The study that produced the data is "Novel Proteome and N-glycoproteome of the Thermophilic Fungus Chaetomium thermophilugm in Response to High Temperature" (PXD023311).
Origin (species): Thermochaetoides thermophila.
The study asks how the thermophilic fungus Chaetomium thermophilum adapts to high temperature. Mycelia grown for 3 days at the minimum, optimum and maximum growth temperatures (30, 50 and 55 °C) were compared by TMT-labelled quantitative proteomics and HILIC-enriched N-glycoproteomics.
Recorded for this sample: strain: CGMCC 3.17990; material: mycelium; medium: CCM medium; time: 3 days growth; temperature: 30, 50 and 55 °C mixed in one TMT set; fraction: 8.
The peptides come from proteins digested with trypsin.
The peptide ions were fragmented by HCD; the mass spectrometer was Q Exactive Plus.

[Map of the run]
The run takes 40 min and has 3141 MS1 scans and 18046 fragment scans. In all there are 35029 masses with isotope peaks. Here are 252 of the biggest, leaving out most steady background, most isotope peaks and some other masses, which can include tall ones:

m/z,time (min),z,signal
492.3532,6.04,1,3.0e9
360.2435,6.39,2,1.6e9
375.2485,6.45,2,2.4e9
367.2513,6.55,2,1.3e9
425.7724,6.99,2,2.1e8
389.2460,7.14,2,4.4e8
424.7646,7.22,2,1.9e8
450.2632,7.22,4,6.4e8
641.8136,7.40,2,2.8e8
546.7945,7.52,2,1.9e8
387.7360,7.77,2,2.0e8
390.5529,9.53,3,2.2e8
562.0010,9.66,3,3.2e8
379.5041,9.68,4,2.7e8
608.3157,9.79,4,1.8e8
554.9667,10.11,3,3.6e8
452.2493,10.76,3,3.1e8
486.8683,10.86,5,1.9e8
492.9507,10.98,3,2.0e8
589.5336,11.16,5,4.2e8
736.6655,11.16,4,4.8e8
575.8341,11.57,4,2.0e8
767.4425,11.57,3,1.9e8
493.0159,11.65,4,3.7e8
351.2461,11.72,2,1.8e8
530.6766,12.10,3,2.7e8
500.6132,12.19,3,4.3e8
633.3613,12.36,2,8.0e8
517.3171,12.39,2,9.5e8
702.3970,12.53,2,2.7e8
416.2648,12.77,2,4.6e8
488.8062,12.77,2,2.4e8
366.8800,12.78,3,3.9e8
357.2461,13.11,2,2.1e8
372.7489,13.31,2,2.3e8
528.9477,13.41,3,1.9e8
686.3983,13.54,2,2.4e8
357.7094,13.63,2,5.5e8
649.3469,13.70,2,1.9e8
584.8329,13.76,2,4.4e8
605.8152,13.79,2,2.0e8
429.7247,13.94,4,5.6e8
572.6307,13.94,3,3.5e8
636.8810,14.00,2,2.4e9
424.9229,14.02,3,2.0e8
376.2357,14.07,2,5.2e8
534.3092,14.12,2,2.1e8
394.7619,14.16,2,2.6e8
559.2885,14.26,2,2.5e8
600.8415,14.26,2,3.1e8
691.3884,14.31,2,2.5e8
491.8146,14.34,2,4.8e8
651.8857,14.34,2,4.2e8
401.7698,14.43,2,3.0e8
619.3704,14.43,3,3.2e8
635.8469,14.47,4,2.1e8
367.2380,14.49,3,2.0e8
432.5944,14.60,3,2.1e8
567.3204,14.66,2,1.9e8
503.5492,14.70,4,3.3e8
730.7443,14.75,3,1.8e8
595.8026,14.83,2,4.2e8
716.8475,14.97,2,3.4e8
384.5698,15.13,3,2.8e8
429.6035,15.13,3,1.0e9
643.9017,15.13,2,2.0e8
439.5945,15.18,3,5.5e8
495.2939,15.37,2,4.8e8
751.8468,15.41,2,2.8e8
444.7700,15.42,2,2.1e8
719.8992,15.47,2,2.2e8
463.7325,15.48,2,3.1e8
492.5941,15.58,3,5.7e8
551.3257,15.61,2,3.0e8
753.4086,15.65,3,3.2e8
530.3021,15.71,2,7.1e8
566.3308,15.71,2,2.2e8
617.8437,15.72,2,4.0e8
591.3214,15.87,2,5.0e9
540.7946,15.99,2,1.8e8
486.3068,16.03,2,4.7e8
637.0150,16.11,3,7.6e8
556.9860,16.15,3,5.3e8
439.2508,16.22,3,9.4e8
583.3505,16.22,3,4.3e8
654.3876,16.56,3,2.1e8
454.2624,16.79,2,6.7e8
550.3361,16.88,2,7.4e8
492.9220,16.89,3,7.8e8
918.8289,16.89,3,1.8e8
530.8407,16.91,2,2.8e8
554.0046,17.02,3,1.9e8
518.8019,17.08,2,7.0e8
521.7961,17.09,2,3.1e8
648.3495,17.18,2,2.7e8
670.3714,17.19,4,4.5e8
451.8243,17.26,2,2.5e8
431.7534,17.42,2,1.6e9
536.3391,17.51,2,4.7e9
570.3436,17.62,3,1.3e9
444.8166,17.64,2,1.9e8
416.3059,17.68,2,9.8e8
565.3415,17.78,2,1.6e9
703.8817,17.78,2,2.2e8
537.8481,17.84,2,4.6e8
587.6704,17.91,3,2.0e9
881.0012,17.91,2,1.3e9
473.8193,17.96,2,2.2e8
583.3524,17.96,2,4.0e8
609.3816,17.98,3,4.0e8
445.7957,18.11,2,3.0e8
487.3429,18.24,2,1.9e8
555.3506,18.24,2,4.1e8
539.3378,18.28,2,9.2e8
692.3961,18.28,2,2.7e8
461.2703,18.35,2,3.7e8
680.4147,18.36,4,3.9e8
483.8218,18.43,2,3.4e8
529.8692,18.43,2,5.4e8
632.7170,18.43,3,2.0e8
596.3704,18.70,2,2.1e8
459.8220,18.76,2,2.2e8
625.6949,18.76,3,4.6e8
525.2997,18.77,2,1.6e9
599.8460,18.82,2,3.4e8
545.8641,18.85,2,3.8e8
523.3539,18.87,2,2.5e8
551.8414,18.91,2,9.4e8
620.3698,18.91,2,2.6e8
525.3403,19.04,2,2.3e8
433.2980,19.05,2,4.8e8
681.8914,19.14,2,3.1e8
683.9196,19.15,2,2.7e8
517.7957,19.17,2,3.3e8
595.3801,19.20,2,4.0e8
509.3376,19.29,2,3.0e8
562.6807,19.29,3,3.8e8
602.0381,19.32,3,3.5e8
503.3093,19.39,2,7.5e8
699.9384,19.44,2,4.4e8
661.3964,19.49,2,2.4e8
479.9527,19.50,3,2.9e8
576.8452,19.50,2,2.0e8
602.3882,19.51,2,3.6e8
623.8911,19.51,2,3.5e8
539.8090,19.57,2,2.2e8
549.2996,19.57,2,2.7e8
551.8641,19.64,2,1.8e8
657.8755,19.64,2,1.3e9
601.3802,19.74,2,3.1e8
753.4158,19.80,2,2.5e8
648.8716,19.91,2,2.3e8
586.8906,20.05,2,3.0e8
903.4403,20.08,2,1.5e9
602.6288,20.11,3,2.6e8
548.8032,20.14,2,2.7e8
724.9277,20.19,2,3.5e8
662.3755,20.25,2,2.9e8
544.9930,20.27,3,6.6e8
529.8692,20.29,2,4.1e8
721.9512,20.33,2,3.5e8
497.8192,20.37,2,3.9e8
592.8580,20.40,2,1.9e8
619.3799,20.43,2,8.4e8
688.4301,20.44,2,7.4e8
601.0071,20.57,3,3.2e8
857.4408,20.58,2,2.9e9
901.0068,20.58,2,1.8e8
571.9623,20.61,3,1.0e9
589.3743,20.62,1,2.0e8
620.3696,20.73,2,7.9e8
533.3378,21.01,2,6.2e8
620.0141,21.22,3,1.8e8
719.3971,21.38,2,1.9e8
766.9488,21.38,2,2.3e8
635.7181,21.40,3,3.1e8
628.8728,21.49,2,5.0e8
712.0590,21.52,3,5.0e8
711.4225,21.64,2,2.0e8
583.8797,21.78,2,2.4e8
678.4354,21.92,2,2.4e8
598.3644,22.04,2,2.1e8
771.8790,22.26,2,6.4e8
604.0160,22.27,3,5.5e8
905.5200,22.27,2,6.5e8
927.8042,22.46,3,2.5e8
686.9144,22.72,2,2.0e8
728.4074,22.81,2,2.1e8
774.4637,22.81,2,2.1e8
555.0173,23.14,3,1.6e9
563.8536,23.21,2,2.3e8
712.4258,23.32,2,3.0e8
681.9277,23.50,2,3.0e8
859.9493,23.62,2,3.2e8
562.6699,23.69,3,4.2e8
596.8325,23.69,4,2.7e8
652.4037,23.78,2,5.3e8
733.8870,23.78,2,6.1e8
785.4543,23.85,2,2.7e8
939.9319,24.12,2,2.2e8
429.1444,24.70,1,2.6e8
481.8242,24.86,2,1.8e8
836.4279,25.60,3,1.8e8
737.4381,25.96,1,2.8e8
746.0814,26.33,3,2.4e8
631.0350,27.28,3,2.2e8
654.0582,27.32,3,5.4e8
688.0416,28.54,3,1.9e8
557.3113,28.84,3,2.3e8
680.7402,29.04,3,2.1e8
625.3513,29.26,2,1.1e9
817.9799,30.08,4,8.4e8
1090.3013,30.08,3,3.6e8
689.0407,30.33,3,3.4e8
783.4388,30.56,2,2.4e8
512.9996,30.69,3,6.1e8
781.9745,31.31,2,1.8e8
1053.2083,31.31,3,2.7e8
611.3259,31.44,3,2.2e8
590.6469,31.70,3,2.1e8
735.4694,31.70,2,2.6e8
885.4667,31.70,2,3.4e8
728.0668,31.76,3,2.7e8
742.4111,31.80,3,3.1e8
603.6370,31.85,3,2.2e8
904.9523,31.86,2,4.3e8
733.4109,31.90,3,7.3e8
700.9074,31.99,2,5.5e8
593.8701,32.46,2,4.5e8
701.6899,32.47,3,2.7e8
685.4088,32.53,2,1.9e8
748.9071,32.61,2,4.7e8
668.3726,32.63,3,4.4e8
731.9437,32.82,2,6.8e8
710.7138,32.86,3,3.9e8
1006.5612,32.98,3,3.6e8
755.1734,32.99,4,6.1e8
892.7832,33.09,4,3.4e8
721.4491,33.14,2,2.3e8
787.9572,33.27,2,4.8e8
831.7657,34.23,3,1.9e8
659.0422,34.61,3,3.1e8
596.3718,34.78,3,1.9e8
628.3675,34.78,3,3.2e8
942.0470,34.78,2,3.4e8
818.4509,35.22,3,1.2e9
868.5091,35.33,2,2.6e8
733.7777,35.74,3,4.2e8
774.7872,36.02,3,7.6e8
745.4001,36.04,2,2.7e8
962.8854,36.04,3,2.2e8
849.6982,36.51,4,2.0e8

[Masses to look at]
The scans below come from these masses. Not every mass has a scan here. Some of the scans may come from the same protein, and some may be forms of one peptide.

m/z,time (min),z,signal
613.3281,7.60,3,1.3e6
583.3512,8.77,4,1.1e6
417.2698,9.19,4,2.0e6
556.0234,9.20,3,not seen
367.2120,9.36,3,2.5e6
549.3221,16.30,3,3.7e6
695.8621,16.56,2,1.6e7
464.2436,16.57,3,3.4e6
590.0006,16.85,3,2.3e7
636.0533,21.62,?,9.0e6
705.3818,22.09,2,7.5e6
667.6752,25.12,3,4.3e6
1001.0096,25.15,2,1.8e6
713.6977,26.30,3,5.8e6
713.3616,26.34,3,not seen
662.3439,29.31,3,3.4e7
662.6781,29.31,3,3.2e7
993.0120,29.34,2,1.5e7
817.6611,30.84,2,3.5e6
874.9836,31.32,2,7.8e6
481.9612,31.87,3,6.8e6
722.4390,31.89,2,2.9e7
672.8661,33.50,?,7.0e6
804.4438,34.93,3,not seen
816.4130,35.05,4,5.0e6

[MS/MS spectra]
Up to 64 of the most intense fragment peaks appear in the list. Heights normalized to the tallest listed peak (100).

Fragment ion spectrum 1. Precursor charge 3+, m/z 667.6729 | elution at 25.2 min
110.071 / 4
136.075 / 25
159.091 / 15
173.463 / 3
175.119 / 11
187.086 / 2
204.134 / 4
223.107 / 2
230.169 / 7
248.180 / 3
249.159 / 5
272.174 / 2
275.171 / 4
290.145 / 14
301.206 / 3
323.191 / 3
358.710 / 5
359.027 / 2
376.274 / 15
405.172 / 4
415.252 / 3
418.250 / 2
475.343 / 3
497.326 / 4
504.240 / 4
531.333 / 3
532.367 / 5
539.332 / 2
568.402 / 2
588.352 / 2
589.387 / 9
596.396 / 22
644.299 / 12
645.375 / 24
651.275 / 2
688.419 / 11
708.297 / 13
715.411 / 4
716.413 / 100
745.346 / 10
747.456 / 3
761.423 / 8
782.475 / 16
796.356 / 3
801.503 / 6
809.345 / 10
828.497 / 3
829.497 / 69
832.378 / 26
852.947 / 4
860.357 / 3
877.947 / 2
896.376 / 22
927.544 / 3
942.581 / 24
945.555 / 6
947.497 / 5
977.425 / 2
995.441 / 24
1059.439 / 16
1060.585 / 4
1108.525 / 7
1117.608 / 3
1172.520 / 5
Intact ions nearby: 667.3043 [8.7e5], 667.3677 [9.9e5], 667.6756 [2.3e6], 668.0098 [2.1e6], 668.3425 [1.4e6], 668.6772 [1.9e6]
Interpretation: (+229.16)-STLGGAILYSTGM(+15.99)VDDR (prob. 99%)
From: Elongation factor 1-alpha (CTHT_0042620, G0SAK6, Chaetomium thermophilum)
Fragment assignments:
imm. Y 136.075
y1 175.119
whole tag 230.169
y2 290.145
y3 405.172
b2 418.250
y4 504.240
b3 531.333
b4 588.352
y6-CH4SO 644.299
b5 645.375
y5 651.275
a6 688.419
y6 708.297
b6 716.413
y7-CH4SO 745.346
a7 801.503
y7 809.345
b7 829.497
y8-CH4SO 832.378
y8 896.376
b8 942.581
y9-CH4SO 995.441
y9 1059.439
y10-CH4SO 1108.525
y10 1172.520

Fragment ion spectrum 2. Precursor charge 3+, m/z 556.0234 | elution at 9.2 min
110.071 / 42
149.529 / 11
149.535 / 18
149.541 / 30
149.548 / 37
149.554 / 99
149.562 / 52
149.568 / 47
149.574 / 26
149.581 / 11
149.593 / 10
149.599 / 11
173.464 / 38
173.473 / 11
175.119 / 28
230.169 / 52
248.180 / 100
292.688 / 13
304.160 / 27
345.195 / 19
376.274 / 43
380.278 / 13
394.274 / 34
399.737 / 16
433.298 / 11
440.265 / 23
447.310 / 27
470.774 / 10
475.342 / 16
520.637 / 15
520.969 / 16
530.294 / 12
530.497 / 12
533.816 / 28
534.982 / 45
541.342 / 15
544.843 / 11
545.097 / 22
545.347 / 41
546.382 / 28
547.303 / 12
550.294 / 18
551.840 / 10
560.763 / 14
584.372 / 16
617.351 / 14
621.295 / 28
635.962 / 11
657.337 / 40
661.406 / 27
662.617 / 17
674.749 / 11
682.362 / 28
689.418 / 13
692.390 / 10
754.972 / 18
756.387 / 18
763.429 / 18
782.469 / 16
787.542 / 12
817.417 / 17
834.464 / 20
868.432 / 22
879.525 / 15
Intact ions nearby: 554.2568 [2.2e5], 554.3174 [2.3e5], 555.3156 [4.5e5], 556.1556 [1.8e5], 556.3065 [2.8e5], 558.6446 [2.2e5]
Interpretation: (+229.16)-SK(+229.16)LPPTHAK(+229.16) (prob. 98%)
From: Elongation factor 1-alpha (CTHT_0042620, G0SAK6, Chaetomium thermophilum)
Fragment assignments:
imm. H 110.071
whole tag 230.169
y3²⁺ 292.688
y1 376.274
b3²⁺ 394.274
y6²⁺ 440.265
y2 447.310
y3 584.372
y5 782.469
b3 787.542
y6 879.525
Likely interfering peptide: (+229.16)-DPTNPNHDAVK(+229.16) (3+), giving y2 475.342, y3 546.382, b4 657.337, y4 661.406, b6 868.432

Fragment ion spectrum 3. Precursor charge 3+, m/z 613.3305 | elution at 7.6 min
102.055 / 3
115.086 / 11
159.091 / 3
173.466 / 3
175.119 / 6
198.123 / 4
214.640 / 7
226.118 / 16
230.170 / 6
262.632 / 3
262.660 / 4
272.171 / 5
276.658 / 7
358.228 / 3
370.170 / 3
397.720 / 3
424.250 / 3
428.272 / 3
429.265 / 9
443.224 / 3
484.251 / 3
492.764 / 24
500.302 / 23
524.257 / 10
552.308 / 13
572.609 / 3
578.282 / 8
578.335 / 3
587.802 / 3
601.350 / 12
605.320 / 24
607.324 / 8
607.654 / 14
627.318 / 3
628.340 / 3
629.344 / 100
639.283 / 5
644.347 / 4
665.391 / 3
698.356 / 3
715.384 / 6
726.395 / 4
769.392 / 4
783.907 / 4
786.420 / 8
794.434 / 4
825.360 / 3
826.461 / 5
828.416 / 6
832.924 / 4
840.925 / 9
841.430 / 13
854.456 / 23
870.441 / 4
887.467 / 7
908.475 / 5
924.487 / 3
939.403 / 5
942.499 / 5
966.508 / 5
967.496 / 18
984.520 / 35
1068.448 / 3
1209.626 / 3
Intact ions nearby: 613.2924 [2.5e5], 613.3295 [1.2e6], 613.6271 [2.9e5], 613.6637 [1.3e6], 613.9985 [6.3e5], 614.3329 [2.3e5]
Interpretation: (+229.16)-GAAAEPQPTAASERPR (prob. 99%)
From: Inhibitor of growth protein N-terminal histone-binding domain-containing protein (CTHT_0025240, G0S5X2, Chaetomium thermophilum)
Fragment assignments:
imm. E 102.055
y1 175.119
internal-PQ-CO 198.123
y3²⁺ 214.640
internal-PQ 226.118
whole tag 230.170
y2 272.171
b2 358.228
y3 428.272
b3 429.265
y9-NH3²⁺ 484.251
y9²⁺ 492.764
b4 500.302
a5 601.350
y11²⁺ 605.320
parent-H2O³⁺ 607.324
parent-NH3³⁺ 607.654
y5-NH3 627.318
b5 629.344
y5 644.347
y6-NH3 698.356
y6 715.384
b6 726.395
y7-NH3 769.392
b14²⁺ 783.907
y7 786.420
a7 826.461
b7 854.456
y8-NH3 870.441
y8 887.467
y9-H2O 966.508
y9-NH3 967.496
y9 984.520
y11 1209.626

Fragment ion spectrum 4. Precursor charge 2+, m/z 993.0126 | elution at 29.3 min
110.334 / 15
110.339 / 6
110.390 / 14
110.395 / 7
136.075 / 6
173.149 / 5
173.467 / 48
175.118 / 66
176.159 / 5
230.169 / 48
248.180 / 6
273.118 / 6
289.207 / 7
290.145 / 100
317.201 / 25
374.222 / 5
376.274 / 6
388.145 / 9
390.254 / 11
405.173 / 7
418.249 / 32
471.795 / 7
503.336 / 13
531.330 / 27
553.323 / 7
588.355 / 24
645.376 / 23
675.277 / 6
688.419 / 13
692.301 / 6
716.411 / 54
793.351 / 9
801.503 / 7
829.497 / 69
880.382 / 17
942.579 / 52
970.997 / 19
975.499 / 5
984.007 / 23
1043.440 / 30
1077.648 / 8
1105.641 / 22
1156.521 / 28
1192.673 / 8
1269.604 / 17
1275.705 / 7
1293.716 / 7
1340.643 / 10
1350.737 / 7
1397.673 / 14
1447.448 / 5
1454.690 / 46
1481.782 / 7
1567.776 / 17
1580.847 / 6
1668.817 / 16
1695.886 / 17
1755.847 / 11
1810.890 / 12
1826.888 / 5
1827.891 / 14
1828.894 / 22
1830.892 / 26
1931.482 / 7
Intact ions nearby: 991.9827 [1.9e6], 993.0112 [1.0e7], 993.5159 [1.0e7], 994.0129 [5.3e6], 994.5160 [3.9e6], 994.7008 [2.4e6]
Against scan 1, the neutral mass is about 15.99 Da lighter. Recurring here: that scan's b4, b5, b6, b7, b8, y1, y2 and y3. Moved by the same mass: that scan's y6 to 692.301, y7 to 793.351, y8 to 880.382, y9 to 1043.440, y10 to 1156.521.
Interpretation: (+229.16)-STLGGAILYSTGMVDDR (prob. 99%)
From: Elongation factor 1-alpha (CTHT_0042620, G0SAK6, Chaetomium thermophilum)
Fragment assignments:
imm. Y 136.075
y1 175.118
whole tag 230.169
y2-NH3 273.118
a1 289.207
y2 290.145
b1 317.201
y3-NH3 388.145
a2 390.254
y3 405.173
b2 418.249
a3 503.336
b3 531.330
b4 588.355
b5 645.376
y6-NH3 675.277
a6 688.419
y6 692.301
b6 716.411
y7 793.351
a7 801.503
b7 829.497
y8 880.382
b8 942.579
parent-H2O²⁺ 984.007
y9 1043.440
a9 1077.648
b9 1105.641
y10 1156.521
b10 1192.673
y11 1269.604
b11-H2O 1275.705
b11 1293.716
y12 1340.643
b12 1350.737
y13 1397.673
y14 1454.690
b13 1481.782
y15 1567.776
b14 1580.847
y16 1668.817
b15 1695.886
b16 1810.890

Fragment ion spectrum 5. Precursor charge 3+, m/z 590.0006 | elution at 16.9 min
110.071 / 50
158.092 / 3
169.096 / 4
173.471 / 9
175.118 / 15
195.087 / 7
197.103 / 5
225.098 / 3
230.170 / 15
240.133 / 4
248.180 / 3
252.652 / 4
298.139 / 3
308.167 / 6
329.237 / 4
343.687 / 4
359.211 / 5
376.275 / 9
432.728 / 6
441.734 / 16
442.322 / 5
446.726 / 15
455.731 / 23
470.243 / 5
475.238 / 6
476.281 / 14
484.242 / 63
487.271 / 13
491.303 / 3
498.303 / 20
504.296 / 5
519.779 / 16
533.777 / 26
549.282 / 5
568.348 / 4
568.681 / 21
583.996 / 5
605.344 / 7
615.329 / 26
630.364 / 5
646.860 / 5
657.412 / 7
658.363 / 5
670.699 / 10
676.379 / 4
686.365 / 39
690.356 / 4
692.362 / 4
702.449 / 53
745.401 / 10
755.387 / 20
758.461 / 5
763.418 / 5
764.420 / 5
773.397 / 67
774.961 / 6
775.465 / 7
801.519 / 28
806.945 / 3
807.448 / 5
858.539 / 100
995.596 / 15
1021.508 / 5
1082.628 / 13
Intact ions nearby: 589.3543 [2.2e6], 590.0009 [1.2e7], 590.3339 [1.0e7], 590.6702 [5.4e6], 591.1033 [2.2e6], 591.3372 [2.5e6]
Interpretation: (+229.16)-EQQASHGVLLTSLR (prob. 99%)
From: Phosphatase PP2A regulatory subunit A/Splicing factor 3B subunit 1-like HEAT repeat domain-containing protein (CTHT_0026380, G0S6I9, Chaetomium thermophilum)
Fragment assignments:
imm. H 110.071
y1-NH3 158.092
y1 175.118
internal-HG 195.087
internal-SH-CO 197.103
internal-SH 225.098
whole tag 230.170
b1 359.211
b6-H2O²⁺ 446.726
b6²⁺ 455.731
b2-NH3 470.243
b7-H2O²⁺ 475.238
y4 476.281
b7²⁺ 484.242
b2 487.271
y9²⁺ 498.303
b8²⁺ 533.777
parent-H2O³⁺ 583.996
b3 615.329
b10²⁺ 646.860
b4 686.365
y6 702.449
a5 745.401
b5-H2O 755.387
b5 773.397
y7 801.519
y8 858.539
y9 995.596
y10 1082.628

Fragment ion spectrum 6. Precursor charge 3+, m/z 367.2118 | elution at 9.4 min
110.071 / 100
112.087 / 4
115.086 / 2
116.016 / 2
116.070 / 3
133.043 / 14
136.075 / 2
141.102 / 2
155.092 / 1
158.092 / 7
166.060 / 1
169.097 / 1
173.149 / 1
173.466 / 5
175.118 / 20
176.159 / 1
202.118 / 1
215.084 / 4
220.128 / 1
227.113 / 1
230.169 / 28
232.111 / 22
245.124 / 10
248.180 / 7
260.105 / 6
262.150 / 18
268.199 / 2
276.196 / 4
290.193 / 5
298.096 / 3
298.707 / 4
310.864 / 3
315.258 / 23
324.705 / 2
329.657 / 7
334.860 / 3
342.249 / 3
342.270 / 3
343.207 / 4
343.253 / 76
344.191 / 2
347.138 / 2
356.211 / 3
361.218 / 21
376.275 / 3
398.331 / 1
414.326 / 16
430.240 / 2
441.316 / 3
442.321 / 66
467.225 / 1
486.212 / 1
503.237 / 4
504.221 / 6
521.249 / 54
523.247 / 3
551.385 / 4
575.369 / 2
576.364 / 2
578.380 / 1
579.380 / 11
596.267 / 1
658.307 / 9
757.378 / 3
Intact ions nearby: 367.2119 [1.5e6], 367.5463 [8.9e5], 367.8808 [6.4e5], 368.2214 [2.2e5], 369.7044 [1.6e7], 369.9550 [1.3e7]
Interpretation: (+229.16)-LVHC(+57.02)VSR (prob. 99%)
From: Elongation factor 1-alpha (CTHT_0042620, G0SAK6, Chaetomium thermophilum)
Fragment assignments:
imm. H 110.071
imm. R-NH3 112.087
imm. C(cam) 133.043
y1-NH3 158.092
y1 175.118
whole tag 230.169
internal-C(+57.02)V-CO 232.111
y2-NH3 245.124
internal-C(+57.02)V 260.105
y2 262.150
b3²⁺ 290.193
internal-HC(+57.02) 298.096
a1 315.258
y5²⁺ 329.657
y3-H2O 343.207
b1 343.253
y3-NH3 344.191
internal-C(+57.02)VS 347.138
y3 361.218
a2 414.326
b2 442.321
y4-H2O 503.237
y4-NH3 504.221
y4 521.249
a3 551.385
b3 579.380
y5 658.307
y6 757.378

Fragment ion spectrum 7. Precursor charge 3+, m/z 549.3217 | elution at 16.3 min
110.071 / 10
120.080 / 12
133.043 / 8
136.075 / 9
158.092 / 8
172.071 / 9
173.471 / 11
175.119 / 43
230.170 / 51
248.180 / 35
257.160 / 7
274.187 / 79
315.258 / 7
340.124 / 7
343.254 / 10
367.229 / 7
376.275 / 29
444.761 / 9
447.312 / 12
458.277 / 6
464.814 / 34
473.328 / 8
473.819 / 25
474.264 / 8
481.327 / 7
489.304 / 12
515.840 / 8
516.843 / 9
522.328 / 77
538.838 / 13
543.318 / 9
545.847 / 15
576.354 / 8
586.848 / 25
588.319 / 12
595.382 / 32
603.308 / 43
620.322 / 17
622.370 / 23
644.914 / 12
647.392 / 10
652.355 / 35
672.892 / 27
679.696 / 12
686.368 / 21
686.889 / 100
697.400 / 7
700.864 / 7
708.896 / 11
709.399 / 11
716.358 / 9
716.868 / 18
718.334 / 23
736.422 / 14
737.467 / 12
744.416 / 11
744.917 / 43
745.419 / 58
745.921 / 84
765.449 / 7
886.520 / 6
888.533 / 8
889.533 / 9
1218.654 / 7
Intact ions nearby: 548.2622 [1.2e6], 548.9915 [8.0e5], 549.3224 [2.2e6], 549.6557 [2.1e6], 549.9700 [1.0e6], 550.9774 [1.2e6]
Interpretation: (+229.16)-LLK(+229.16)DN(+0.98)EAEVR (prob. 99%)
From: Phosphatase PP2A regulatory subunit A/Splicing factor 3B subunit 1-like HEAT repeat domain-containing protein (CTHT_0026380, G0S6I9, Chaetomium thermophilum)
Fragment assignments:
y1-NH3 158.092
y1 175.119
whole tag 230.170
y2-NH3 257.160
y2 274.187
a1 315.258
b1 343.254
b4²⁺ 464.814
y4 474.264
b5²⁺ 522.328
parent-H2O³⁺ 543.318
b6²⁺ 586.848
internal-K(+229.16)DN(+0.98) 588.319
y5 603.308
b7²⁺ 622.370
y9²⁺ 652.355
b8²⁺ 686.889
y6 718.334
b9²⁺ 736.422

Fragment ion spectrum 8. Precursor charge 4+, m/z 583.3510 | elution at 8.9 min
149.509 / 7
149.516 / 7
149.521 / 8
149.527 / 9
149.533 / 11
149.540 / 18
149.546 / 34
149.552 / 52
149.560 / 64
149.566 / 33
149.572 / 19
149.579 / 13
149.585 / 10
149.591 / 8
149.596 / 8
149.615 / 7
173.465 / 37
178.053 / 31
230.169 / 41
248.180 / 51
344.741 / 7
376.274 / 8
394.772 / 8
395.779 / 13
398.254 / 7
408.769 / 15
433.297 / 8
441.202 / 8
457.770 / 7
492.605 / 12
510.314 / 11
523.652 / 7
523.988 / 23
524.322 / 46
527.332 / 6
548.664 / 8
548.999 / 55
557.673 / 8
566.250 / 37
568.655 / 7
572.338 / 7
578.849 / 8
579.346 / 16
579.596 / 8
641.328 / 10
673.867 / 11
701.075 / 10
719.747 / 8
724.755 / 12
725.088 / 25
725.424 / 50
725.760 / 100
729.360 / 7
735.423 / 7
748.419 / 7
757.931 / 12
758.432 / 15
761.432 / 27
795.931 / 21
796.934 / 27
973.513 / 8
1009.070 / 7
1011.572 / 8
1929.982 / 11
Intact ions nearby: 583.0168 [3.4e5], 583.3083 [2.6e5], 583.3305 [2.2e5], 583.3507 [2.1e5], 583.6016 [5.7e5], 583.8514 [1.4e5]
Interpretation: (+229.16)-K(+229.16)TQPSK(+229.16)PDEQQK(+229.16) (prob. 35%)
From: RNA helicase (CTHT_0041290, G0SA78, Chaetomium thermophilum), if the peptide is right
Fragment assignments:
whole tag 230.169
b2²⁺ 344.741
y1 376.274
b3²⁺ 408.769
b8³⁺ 523.988
parent-H2O⁴⁺ 578.849
y9²⁺ 757.931
y9²⁺ M+1 758.432
y4 761.432
y6 973.513

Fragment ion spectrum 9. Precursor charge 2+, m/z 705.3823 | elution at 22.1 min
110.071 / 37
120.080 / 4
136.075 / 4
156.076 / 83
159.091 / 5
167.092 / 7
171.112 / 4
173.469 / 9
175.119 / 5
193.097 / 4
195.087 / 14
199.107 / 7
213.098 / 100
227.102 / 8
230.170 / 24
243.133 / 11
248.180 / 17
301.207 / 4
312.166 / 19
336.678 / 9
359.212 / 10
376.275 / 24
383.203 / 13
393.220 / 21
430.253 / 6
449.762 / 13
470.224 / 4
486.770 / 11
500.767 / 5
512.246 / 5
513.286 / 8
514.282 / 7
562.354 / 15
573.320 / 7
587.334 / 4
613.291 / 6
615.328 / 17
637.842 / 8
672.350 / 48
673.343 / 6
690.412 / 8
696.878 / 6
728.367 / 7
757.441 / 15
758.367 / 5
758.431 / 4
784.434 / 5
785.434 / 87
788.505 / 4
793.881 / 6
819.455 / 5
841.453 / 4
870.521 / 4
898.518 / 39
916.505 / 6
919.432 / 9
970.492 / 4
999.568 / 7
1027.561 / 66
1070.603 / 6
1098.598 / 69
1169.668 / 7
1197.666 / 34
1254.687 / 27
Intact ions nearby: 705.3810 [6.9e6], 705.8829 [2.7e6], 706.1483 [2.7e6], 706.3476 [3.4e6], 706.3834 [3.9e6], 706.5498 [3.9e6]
Interpretation: (+229.16)-EAGQGLLEAVGH (prob. 99%)
From: Peptidase C14 caspase domain-containing protein (CTHT_0074520, G0SI51, Chaetomium thermophilum)
Fragment assignments:
imm. H 110.071
y1 156.076
internal-GL 171.112
y2-H2O 195.087
y2 213.098
whole tag 230.170
internal-LE 243.133
y3 312.166
b1 359.212
y4 383.203
b2 430.253
y5 512.246
a4 587.334
b4 615.328
b5 672.350
a6 757.441
b6 785.434
a7 870.521
b7 898.518
a8 999.568
b8 1027.561
a9 1070.603
b9 1098.598
a10 1169.668
b10 1197.666
b11 1254.687

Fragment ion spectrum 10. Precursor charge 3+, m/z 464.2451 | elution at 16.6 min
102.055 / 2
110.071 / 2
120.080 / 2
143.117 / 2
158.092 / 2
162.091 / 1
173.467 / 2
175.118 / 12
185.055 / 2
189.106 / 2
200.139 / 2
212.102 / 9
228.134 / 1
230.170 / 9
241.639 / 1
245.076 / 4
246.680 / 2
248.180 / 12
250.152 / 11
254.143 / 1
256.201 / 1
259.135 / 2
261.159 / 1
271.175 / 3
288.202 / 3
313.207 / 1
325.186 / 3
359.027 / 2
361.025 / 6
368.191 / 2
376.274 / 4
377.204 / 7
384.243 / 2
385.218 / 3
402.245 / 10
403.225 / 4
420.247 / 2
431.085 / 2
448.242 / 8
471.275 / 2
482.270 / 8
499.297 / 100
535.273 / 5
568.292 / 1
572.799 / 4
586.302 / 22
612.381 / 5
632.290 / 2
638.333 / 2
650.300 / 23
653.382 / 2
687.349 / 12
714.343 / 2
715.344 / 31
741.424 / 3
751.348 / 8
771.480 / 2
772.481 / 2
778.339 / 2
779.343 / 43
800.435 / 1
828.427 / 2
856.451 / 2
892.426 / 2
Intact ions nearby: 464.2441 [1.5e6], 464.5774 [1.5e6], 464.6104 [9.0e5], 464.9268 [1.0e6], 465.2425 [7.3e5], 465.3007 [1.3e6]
Interpretation: (+229.16)-M(+15.99)ASDEIPNIR (prob. 99%)
From: Phosphatase PP2A regulatory subunit A/Splicing factor 3B subunit 1-like HEAT repeat domain-containing protein (CTHT_0026380, G0S6I9, Chaetomium thermophilum)
Fragment assignments:
imm. E 102.055
y1-NH3 158.092
y1 175.118
internal-NI-CO 200.139
internal-PN 212.102
internal-NI 228.134
whole tag 230.170
y4-NH3²⁺ 241.639
internal-DE 245.076
y4²⁺ 250.152
y2-NH3 271.175
y2 288.202
internal-IPN 325.186
b1 377.204
b2-CH4SO 384.243
y3-NH3 385.218
y3 402.245
a2 420.247
b2 448.242
b3-CH4SO 471.275
y4-NH3 482.270
y4 499.297
b3 535.273
b4-CH4SO 586.302
y5 612.381
b4-H2O 632.290
b4 650.300
b5-CH4SO 715.344
y6 741.424
a5 751.348
b5 779.343
b6-CH4SO 828.427
y7 856.451
b6 892.426

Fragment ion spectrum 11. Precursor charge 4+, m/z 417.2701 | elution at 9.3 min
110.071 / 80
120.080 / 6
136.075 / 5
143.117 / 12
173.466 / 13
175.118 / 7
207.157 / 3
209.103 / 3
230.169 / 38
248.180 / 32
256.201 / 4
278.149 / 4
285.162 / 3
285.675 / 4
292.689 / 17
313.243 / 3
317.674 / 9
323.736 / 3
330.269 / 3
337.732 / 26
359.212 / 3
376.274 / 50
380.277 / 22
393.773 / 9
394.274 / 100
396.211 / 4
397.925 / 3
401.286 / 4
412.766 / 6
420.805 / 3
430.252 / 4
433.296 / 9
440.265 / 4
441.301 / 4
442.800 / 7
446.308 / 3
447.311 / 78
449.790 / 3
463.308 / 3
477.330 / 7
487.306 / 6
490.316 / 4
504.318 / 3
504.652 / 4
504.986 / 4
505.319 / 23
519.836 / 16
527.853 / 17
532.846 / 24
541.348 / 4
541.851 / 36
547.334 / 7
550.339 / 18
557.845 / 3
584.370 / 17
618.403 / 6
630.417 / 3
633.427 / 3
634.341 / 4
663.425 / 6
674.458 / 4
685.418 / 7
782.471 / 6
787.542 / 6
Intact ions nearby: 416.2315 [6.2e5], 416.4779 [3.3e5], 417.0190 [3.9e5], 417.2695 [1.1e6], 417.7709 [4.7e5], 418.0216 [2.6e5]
Same neutral mass as scan 2, in a different charge state and at about the same time. Recurring here: that scan's b3, b3²⁺, y1, y2, y3, y3²⁺, y5 and y6²⁺.
Interpretation: (+229.16)-SK(+229.16)LPPTHAK(+229.16) (prob. 99%)
From: Elongation factor 1-alpha (CTHT_0042620, G0SAK6, Chaetomium thermophilum)
Fragment assignments:
imm. H 110.071
internal-HA 209.103
whole tag 230.169
y3²⁺ 292.689
b2²⁺ 337.732
y1 376.274
b3²⁺ 394.274
parent-H2O⁴⁺ 412.766
y6²⁺ 440.265
b4²⁺ 442.800
y2 447.311
b6-H2O²⁺ 532.846
b6²⁺ 541.851
y3 584.370
b2 674.458
y4 685.418
y5 782.471
b3 787.542

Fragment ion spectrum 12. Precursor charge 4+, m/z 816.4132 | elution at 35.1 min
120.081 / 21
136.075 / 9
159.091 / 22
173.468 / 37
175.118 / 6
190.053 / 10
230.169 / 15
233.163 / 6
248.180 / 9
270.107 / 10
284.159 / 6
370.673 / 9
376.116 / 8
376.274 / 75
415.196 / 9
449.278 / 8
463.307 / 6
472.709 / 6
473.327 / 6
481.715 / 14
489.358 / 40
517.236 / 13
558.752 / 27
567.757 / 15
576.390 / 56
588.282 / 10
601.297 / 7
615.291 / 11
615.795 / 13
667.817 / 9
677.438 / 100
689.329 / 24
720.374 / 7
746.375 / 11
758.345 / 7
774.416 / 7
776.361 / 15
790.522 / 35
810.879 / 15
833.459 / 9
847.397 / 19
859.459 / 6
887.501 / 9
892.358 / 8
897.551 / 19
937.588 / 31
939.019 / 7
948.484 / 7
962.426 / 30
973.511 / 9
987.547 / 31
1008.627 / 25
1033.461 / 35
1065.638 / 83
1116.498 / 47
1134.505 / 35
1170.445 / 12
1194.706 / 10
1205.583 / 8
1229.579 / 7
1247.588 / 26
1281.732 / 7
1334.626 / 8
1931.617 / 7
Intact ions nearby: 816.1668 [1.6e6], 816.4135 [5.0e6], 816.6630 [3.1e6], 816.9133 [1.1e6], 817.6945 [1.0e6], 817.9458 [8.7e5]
Interpretation: (+229.16)-DDQTSADATISSQATGAMSWAFITSLK(+229.16) via the M+1 peak (prob. 99%)
From: Peptidase C14 caspase domain-containing protein (CTHT_0074520, G0SI51, Chaetomium thermophilum)
Fragment assignments:
imm. F 120.081
imm. W 159.091
whole tag 230.169
y1 376.274
y2 489.358
y3 576.390
b3 588.282
y4 677.438
b4 689.329
b5-H2O 758.345
b5 776.361
y5 790.522
b6 847.397
y6 937.588
b7 962.426
y7 1008.627
b8 1033.461
b9-H2O 1116.498
b9 1134.505
y8 1194.706
b10-H2O 1229.579
b10 1247.588
y9 1281.732
b11 1334.626

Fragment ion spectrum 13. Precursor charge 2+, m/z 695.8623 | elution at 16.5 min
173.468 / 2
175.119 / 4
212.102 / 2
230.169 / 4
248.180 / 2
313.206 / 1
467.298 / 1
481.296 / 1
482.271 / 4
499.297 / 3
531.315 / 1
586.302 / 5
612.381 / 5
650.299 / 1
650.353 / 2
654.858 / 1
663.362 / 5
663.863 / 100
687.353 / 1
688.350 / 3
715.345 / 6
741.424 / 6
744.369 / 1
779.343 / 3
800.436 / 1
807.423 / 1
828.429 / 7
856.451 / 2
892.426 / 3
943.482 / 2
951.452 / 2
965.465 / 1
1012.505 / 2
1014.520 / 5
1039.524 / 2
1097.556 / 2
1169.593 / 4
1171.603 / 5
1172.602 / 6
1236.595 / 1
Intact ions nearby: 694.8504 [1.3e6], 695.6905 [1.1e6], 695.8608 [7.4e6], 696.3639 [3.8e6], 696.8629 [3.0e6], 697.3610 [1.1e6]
Same neutral mass as scan 10, at another charge and at about the same time. The peaks in common include scan 10's b4, b5, b6, y1, y4, y5, y6 and y7.
Interpretation: (+229.16)-M(+15.99)ASDEIPNIR (prob. 99%)
From: Phosphatase PP2A regulatory subunit A/Splicing factor 3B subunit 1-like HEAT repeat domain-containing protein (CTHT_0026380, G0S6I9, Chaetomium thermophilum)
Fragment assignments:
y1 175.119
whole tag 230.169
y4-NH3 482.271
y4 499.297
b4-CH4SO 586.302
y5 612.381
b4 650.299
parent-CH4SO²⁺ 663.863
parent-NH3²⁺ 687.353
b5-CH4SO 715.345
y6 741.424
b5 779.343
b6-CH4SO 828.429
y7 856.451
b6 892.426
y8 943.482
y9 1014.520
b8-CH4SO 1039.524

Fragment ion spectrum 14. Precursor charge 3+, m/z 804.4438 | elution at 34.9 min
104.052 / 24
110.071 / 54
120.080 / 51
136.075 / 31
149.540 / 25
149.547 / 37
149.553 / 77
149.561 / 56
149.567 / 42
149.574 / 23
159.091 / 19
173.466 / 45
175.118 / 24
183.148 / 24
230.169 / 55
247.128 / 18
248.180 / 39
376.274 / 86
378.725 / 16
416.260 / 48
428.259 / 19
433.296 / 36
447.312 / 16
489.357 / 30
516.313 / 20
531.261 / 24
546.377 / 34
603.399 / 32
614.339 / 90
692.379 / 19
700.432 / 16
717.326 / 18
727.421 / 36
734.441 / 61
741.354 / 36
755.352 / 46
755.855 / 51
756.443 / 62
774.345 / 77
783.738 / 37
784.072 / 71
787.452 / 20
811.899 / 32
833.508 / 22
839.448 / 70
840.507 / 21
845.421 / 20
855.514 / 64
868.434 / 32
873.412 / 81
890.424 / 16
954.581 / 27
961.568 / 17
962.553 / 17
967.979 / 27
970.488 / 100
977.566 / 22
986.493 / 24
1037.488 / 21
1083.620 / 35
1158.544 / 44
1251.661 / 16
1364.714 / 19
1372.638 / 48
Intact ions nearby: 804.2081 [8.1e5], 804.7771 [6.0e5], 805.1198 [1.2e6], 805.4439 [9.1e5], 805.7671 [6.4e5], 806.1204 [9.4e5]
Interpretation: (+229.16)-TDVFFMPIAAQQVM(+57.02)GIK(+229.16) (prob. 70%)
From: Elongation factor 1-alpha (CTHT_0042620, G0SAK6, Chaetomium thermophilum), if the peptide is right
Fragment assignments:
imm. M 104.052
imm. F 120.080
whole tag 230.169
y1 376.274
y2 489.357
y3 546.377
b4 692.379
y4 734.441
y5 833.508
b5 839.448
y6 961.568
b6 970.488
b9 1251.661

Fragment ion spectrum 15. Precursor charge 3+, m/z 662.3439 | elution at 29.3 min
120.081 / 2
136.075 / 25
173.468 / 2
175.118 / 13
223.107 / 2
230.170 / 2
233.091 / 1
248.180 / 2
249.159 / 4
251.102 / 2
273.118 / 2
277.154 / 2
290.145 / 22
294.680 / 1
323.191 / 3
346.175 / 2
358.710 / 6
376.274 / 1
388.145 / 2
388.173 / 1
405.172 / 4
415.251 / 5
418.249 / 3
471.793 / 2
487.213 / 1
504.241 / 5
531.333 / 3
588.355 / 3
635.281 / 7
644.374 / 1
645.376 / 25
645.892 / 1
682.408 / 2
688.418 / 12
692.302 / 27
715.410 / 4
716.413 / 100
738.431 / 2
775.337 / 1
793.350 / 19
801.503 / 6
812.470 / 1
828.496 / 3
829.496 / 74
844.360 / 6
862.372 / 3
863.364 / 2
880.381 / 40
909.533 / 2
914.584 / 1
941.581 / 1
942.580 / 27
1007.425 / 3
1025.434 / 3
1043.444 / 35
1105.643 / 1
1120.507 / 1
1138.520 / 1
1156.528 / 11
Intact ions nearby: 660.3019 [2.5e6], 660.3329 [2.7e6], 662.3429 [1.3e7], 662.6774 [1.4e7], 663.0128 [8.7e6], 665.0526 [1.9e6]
The same neutral mass as scan 4, in a different charge state and at about the same time. Shared peaks include that scan's y1, y2, y3, y6, y7, y8, y9 and y10.
Interpretation: (+229.16)-STLGGAILYSTGMVDDR (prob. 99%)
From: Elongation factor 1-alpha (CTHT_0042620, G0SAK6, Chaetomium thermophilum)
Fragment assignments:
imm. Y 136.075
y1 175.118
internal-YS-CO 223.107
whole tag 230.170
internal-YS-H2O 233.091
internal-LY-CO 249.159
internal-YS 251.102
y2-NH3 273.118
internal-LY 277.154
y2 290.145
y3-NH3 388.145
y7-H2O²⁺ 388.173
y3 405.172
b2 418.249
y4-NH3 487.213
y4 504.241
b3 531.333
b4 588.355
y5 635.281
b5 645.376
a6 688.418
y6 692.302
b6 716.413
y7-H2O 775.337
y7 793.350
a7 801.503
b7 829.496
y8-H2O 862.372
y8 880.381
a8 914.584
b8 942.580
y9-H2O 1025.434
y9 1043.444
b9 1105.643
y10-H2O 1138.520
y10 1156.528

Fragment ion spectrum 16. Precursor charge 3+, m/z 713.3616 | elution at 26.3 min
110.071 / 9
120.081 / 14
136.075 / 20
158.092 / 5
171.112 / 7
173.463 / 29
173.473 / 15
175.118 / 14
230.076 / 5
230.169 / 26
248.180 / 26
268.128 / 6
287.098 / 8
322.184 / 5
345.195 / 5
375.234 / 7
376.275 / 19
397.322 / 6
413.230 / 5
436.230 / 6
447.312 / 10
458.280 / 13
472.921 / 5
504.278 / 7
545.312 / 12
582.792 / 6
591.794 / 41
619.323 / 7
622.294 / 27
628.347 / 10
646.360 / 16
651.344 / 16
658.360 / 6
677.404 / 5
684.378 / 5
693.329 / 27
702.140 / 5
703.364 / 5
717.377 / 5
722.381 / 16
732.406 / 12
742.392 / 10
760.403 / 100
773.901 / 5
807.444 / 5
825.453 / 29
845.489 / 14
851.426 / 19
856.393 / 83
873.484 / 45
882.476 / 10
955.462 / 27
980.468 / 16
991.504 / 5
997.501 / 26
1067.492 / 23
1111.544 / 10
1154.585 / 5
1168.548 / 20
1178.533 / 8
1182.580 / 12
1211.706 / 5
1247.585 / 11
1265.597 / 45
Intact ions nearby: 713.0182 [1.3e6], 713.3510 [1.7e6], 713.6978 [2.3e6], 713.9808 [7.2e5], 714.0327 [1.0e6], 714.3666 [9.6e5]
Interpretation: (+229.16)-DISTNLPTSEEAFELSR (prob. 99%)
From: Zn(2)-C6 fungal-type domain-containing protein (CTHT_0010020, G0S0H3, Chaetomium thermophilum)
Fragment assignments:
imm. F 120.081
y1-NH3 158.092
y1 175.118
whole tag 230.169
b1 345.195
y3 375.234
b2 458.280
y4 504.278
b3 545.312
b4-H2O 628.347
b4 646.360
y5 651.344
y6 722.381
a5 732.406
b5-H2O 742.392
b5 760.403
a6 845.489
y7 851.426
b6 873.484
y8 980.468
y9 1067.492
y10 1168.548
y11-H2O 1247.585
y11 1265.597

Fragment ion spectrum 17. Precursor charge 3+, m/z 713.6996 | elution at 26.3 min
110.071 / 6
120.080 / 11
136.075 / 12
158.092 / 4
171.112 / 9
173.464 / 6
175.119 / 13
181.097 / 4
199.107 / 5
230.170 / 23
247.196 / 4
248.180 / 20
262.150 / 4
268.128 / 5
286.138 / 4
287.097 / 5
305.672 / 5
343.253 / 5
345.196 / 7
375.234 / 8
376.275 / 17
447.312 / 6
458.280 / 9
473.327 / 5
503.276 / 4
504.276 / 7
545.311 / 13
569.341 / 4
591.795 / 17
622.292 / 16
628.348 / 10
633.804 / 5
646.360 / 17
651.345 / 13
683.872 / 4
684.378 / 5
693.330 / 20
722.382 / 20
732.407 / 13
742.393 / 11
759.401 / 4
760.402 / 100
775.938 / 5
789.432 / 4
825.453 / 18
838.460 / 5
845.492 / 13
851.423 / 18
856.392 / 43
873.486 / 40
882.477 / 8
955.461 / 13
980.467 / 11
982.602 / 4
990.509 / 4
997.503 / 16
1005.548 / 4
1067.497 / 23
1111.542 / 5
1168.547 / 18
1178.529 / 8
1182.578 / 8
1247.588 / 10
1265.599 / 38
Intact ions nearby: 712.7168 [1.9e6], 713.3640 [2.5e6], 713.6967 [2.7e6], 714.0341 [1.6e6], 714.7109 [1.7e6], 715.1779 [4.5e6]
Interpretation: (+229.16)-DISTNLPTSEEAFELSR via the M+1 peak (prob. 99%)
From: Zn(2)-C6 fungal-type domain-containing protein (CTHT_0010020, G0S0H3, Chaetomium thermophilum)
Fragment assignments:
imm. F 120.080
y1-NH3 158.092
internal-PT-CO 171.112
y1 175.119
internal-PT-H2O 181.097
internal-PT 199.107
whole tag 230.170
y2 262.150
internal-PTS-H2O 268.128
internal-PTS 286.138
b1 345.196
y3 375.234
b2 458.280
y4 504.276
b3 545.311
b4-H2O 628.348
b4 646.360
y5 651.345
y6 722.382
a5 732.407
b5-H2O 742.393
b5 760.402
a6 845.492
y7 851.423
b6 873.486
y8 980.467
y9 1067.497
y10 1168.547
y11-H2O 1247.588
y11 1265.599

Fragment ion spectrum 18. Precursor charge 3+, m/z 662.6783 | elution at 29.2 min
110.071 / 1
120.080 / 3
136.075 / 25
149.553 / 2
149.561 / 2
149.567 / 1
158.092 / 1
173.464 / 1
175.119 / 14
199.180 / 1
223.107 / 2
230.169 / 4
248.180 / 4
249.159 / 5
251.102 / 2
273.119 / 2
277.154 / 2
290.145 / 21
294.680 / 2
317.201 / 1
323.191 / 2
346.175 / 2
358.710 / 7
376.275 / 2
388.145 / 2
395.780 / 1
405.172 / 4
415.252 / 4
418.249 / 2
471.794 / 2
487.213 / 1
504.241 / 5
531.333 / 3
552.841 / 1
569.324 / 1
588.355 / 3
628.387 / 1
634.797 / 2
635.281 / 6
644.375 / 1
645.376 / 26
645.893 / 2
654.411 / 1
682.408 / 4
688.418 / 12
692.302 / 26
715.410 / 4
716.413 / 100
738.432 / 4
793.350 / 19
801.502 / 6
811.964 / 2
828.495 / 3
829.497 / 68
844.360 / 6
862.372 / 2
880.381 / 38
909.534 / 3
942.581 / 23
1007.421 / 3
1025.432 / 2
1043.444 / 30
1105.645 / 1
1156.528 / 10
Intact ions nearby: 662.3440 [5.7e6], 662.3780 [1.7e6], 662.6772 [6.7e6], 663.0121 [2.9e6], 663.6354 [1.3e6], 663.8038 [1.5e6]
Interpretation: (+229.16)-STLGGAILYSTGMVDDR via the M+1 peak (prob. 99%)
From: Elongation factor 1-alpha (CTHT_0042620, G0SAK6, Chaetomium thermophilum)
Fragment assignments:
imm. Y 136.075
y1-NH3 158.092
y1 175.119
internal-YS-CO 223.107
whole tag 230.169
internal-LY-CO 249.159
internal-YS 251.102
y2-NH3 273.119
internal-LY 277.154
y2 290.145
b1 317.201
y3-NH3 388.145
y3 405.172
b2 418.249
y4-NH3 487.213
y4 504.241
b3 531.333
b4 588.355
y5 635.281
b5 645.376
a6 688.418
y6 692.302
b6 716.413
y7 793.350
a7 801.502
b7 829.497
y8-H2O 862.372
y8 880.381
b8 942.581
y9-H2O 1025.432
y9 1043.444
b9 1105.645
y10 1156.528

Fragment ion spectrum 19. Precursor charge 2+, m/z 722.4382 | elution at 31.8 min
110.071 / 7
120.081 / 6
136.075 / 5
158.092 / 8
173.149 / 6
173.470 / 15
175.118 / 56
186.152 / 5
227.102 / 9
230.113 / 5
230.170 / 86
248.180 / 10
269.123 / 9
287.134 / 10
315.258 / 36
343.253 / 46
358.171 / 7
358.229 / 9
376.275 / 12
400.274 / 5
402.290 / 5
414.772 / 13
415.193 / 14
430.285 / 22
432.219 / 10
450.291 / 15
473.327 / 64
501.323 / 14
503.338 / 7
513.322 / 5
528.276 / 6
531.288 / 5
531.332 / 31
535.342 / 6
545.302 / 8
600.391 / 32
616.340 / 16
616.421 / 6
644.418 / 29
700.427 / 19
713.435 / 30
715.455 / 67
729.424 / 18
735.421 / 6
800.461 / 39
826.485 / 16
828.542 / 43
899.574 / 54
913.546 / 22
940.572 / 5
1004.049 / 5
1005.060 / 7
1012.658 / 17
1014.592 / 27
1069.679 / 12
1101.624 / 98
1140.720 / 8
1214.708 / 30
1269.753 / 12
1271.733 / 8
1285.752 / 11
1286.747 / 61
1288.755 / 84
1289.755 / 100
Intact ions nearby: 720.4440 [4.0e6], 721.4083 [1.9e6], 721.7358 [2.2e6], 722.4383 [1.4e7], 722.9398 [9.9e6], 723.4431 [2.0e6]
Interpretation: (+229.16)-LSTIALALGAER (prob. 99%)
From: Phosphatase PP2A regulatory subunit A/Splicing factor 3B subunit 1-like HEAT repeat domain-containing protein (CTHT_0026380, G0S6I9, Chaetomium thermophilum)
Fragment assignments:
y1-NH3 158.092
y1 175.118
whole tag 230.170
y2-NH3 287.134
a1 315.258
b1 343.253
y3-NH3 358.171
a2 402.290
y4-NH3 415.193
b2 430.285
y4 432.219
a3 503.338
b3-H2O 513.322
y5-NH3 528.276
b3 531.332
y5 545.302
y6 616.340
a4 616.421
b4 644.418
parent-H2O²⁺ 713.435
b5 715.455
y7 729.424
y8 800.461
b6 828.542
b7 899.574
y9 913.546
b8 1012.658
y10 1014.592
b9 1069.679
y11 1101.624
b10 1140.720
b11 1269.753
Likely interfering peptide: (+229.16)-AVTVPELTQQMFDPK(+229.16) (3+), giving y1 376.275, b2 400.274, y2 473.327, b3 501.323, b4 600.391, y4 735.421, b6 826.485

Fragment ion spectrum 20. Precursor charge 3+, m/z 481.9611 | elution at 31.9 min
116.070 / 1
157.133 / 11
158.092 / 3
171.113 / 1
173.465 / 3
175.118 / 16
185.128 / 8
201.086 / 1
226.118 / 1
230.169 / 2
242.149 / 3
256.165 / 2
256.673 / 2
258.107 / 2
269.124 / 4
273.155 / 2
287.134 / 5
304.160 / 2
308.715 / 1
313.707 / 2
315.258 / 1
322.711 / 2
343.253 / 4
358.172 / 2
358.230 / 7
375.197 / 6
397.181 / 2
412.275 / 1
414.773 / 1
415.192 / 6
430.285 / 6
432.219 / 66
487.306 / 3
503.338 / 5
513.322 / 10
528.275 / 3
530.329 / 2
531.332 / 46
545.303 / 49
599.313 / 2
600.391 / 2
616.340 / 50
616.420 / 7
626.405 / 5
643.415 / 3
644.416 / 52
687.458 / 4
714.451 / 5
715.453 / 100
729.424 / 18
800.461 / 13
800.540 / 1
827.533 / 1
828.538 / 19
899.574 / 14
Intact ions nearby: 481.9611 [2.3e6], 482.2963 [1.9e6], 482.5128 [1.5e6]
The same neutral mass as scan 19, in a different charge state and at about the same time. Recurring here: that scan's b6, b7, y1, y4, y5, y6, y7 and y8.
Interpretation: (+229.16)-LSTIALALGAER (prob. 99%)
From: Phosphatase PP2A regulatory subunit A/Splicing factor 3B subunit 1-like HEAT repeat domain-containing protein (CTHT_0026380, G0S6I9, Chaetomium thermophilum)
Fragment assignments:
internal-IA-CO 157.133
y1-NH3 158.092
internal-LG 171.113
y1 175.118
internal-IA 185.128
internal-AE 201.086
whole tag 230.169
internal-ALG 242.149
internal-ALA 256.165
internal-GAE 258.107
y5²⁺ 273.155
y2-NH3 287.134
y2 304.160
a1 315.258
b1 343.253
y3-NH3 358.172
y3 375.197
b2-H2O 412.275
y4-NH3 415.192
b2 430.285
y4 432.219
a3 503.338
b3-H2O 513.322
y5-NH3 528.275
b3 531.332
y5 545.303
y6-NH3 599.313
y6 616.340
a4 616.420
b4-H2O 626.405
b4 644.416
a5 687.458
b5 715.453
y7 729.424
y8 800.461
a6 800.540
b6 828.538
b7 899.574

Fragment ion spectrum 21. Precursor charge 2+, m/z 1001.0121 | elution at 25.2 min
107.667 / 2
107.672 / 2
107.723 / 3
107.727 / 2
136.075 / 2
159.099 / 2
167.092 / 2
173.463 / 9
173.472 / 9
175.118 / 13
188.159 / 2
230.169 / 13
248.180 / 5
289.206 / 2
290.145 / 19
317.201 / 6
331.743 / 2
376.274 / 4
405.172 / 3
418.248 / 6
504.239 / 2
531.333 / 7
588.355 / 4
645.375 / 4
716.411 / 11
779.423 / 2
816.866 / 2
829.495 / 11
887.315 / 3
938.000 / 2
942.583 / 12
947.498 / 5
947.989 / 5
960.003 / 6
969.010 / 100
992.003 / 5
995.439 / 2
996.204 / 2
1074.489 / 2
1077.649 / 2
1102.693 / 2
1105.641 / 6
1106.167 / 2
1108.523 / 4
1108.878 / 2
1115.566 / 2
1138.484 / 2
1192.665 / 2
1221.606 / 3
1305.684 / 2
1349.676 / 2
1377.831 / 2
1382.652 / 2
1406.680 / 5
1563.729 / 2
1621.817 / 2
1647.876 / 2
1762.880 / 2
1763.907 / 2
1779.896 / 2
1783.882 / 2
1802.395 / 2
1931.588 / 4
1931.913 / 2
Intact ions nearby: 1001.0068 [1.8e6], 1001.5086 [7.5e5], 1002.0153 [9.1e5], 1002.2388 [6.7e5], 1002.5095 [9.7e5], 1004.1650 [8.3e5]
Same neutral mass as scan 1, in a different charge state and at about the same time. The peaks in common include that scan's b5, b6, b7, b8, y1, y2, y3 and y4.
Interpretation: (+229.16)-STLGGAILYSTGM(+15.99)VDDR (prob. 99%)
From: Elongation factor 1-alpha (CTHT_0042620, G0SAK6, Chaetomium thermophilum)
Fragment assignments:
imm. Y 136.075
y1 175.118
whole tag 230.169
a1 289.206
y2 290.145
b1 317.201
y3 405.172
b2 418.248
y4 504.239
b3 531.333
b4 588.355
b5 645.375
b6 716.411
b7 829.495
b8 942.583
parent-CH4SO²⁺ 969.010
parent-H2O²⁺ 992.003
y9-CH4SO 995.439
a9 1077.649
b9 1105.641
y10-CH4SO 1108.523
b10 1192.665
y11-CH4SO 1221.606
y14-CH4SO 1406.680
b15-CH4SO 1647.876

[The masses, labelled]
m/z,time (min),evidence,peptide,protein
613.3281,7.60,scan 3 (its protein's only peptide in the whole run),(+229.16)-GAAAEPQPTAASERPR,Inhibitor of growth protein N-terminal histone-binding domain-containing protein (G0S5X2) (rests on one peptide)
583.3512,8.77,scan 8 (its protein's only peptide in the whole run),(+229.16)-K(+229.16)TQPSK(+229.16)PDEQQK(+229.16) (only a guess),"RNA helicase (G0SA78), if the peptide is right (rests on one peptide)"
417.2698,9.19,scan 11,(+229.16)-SK(+229.16)LPPTHAK(+229.16),Elongation factor 1-alpha (G0SAK6)
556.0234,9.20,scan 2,(+229.16)-SK(+229.16)LPPTHAK(+229.16),Elongation factor 1-alpha (G0SAK6)
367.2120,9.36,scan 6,(+229.16)-LVHC(+57.02)VSR,Elongation factor 1-alpha (G0SAK6)
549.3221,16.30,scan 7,(+229.16)-LLK(+229.16)DN(+0.98)EAEVR,Phosphatase PP2A regulatory subunit A/Splicing factor 3B subunit 1-like HEAT repeat domain-containing protein (G0S6I9)
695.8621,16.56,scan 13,(+229.16)-M(+15.99)ASDEIPNIR,Phosphatase PP2A regulatory subunit A/Splicing factor 3B subunit 1-like HEAT repeat domain-containing protein (G0S6I9)
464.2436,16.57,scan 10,(+229.16)-M(+15.99)ASDEIPNIR,Phosphatase PP2A regulatory subunit A/Splicing factor 3B subunit 1-like HEAT repeat domain-containing protein (G0S6I9)
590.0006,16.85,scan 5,(+229.16)-EQQASHGVLLTSLR,Phosphatase PP2A regulatory subunit A/Splicing factor 3B subunit 1-like HEAT repeat domain-containing protein (G0S6I9)
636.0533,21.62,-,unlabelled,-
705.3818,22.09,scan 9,(+229.16)-EAGQGLLEAVGH,Peptidase C14 caspase domain-containing protein (G0SI51)
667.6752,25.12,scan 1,(+229.16)-STLGGAILYSTGM(+15.99)VDDR,Elongation factor 1-alpha (G0SAK6)
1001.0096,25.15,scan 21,(+229.16)-STLGGAILYSTGM(+15.99)VDDR,Elongation factor 1-alpha (G0SAK6)
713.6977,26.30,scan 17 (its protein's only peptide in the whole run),(+229.16)-DISTNLPTSEEAFELSR via the M+1 peak,Zn(2)-C6 fungal-type domain-containing protein (G0S0H3) (rests on one peptide)
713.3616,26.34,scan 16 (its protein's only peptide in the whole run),(+229.16)-DISTNLPTSEEAFELSR,Zn(2)-C6 fungal-type domain-containing protein (G0S0H3) (rests on one peptide)
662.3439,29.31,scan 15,(+229.16)-STLGGAILYSTGMVDDR,Elongation factor 1-alpha (G0SAK6)
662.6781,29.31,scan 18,(+229.16)-STLGGAILYSTGMVDDR via the M+1 peak,Elongation factor 1-alpha (G0SAK6)
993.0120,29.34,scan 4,(+229.16)-STLGGAILYSTGMVDDR,Elongation factor 1-alpha (G0SAK6)
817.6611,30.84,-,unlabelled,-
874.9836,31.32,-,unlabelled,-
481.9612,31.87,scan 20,(+229.16)-LSTIALALGAER,Phosphatase PP2A regulatory subunit A/Splicing factor 3B subunit 1-like HEAT repeat domain-containing protein (G0S6I9)
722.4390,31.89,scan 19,(+229.16)-LSTIALALGAER,Phosphatase PP2A regulatory subunit A/Splicing factor 3B subunit 1-like HEAT repeat domain-containing protein (G0S6I9)
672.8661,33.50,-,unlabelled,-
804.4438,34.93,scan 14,(+229.16)-TDVFFMPIAAQQVM(+57.02)GIK(+229.16) (uncertain),"Elongation factor 1-alpha (G0SAK6), if the peptide is right"
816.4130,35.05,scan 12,(+229.16)-DDQTSADATISSQATGAMSWAFITSLK(+229.16) via the M+1 peak,Peptidase C14 caspase domain-containing protein (G0SI51)

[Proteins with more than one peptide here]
- Scans 1, 2, 4, 6, 11, 15, 18 and 21: 3 peptides of Elongation factor 1-alpha (CTHT_0042620, G0SAK6, Chaetomium thermophilum). These scans cover residues 303-319, 604-610 and 658-666 of its 718 residues. Scan 14 may belong here too.
- Scans 5, 7, 10, 13, 19 and 20: 4 peptides of Phosphatase PP2A regulatory subunit A/Splicing factor 3B subunit 1-like HEAT repeat domain-containing protein (CTHT_0026380, G0S6I9, Chaetomium thermophilum). These scans cover residues 35-46, 238-251, 281-290 and 515-524 of its 612 residues.
- Scans 9 and 12: 2 peptides of Peptidase C14 caspase domain-containing protein (CTHT_0074520, G0SI51, Chaetomium thermophilum). These scans cover residues 285-296 and 344-370 of its 412 residues.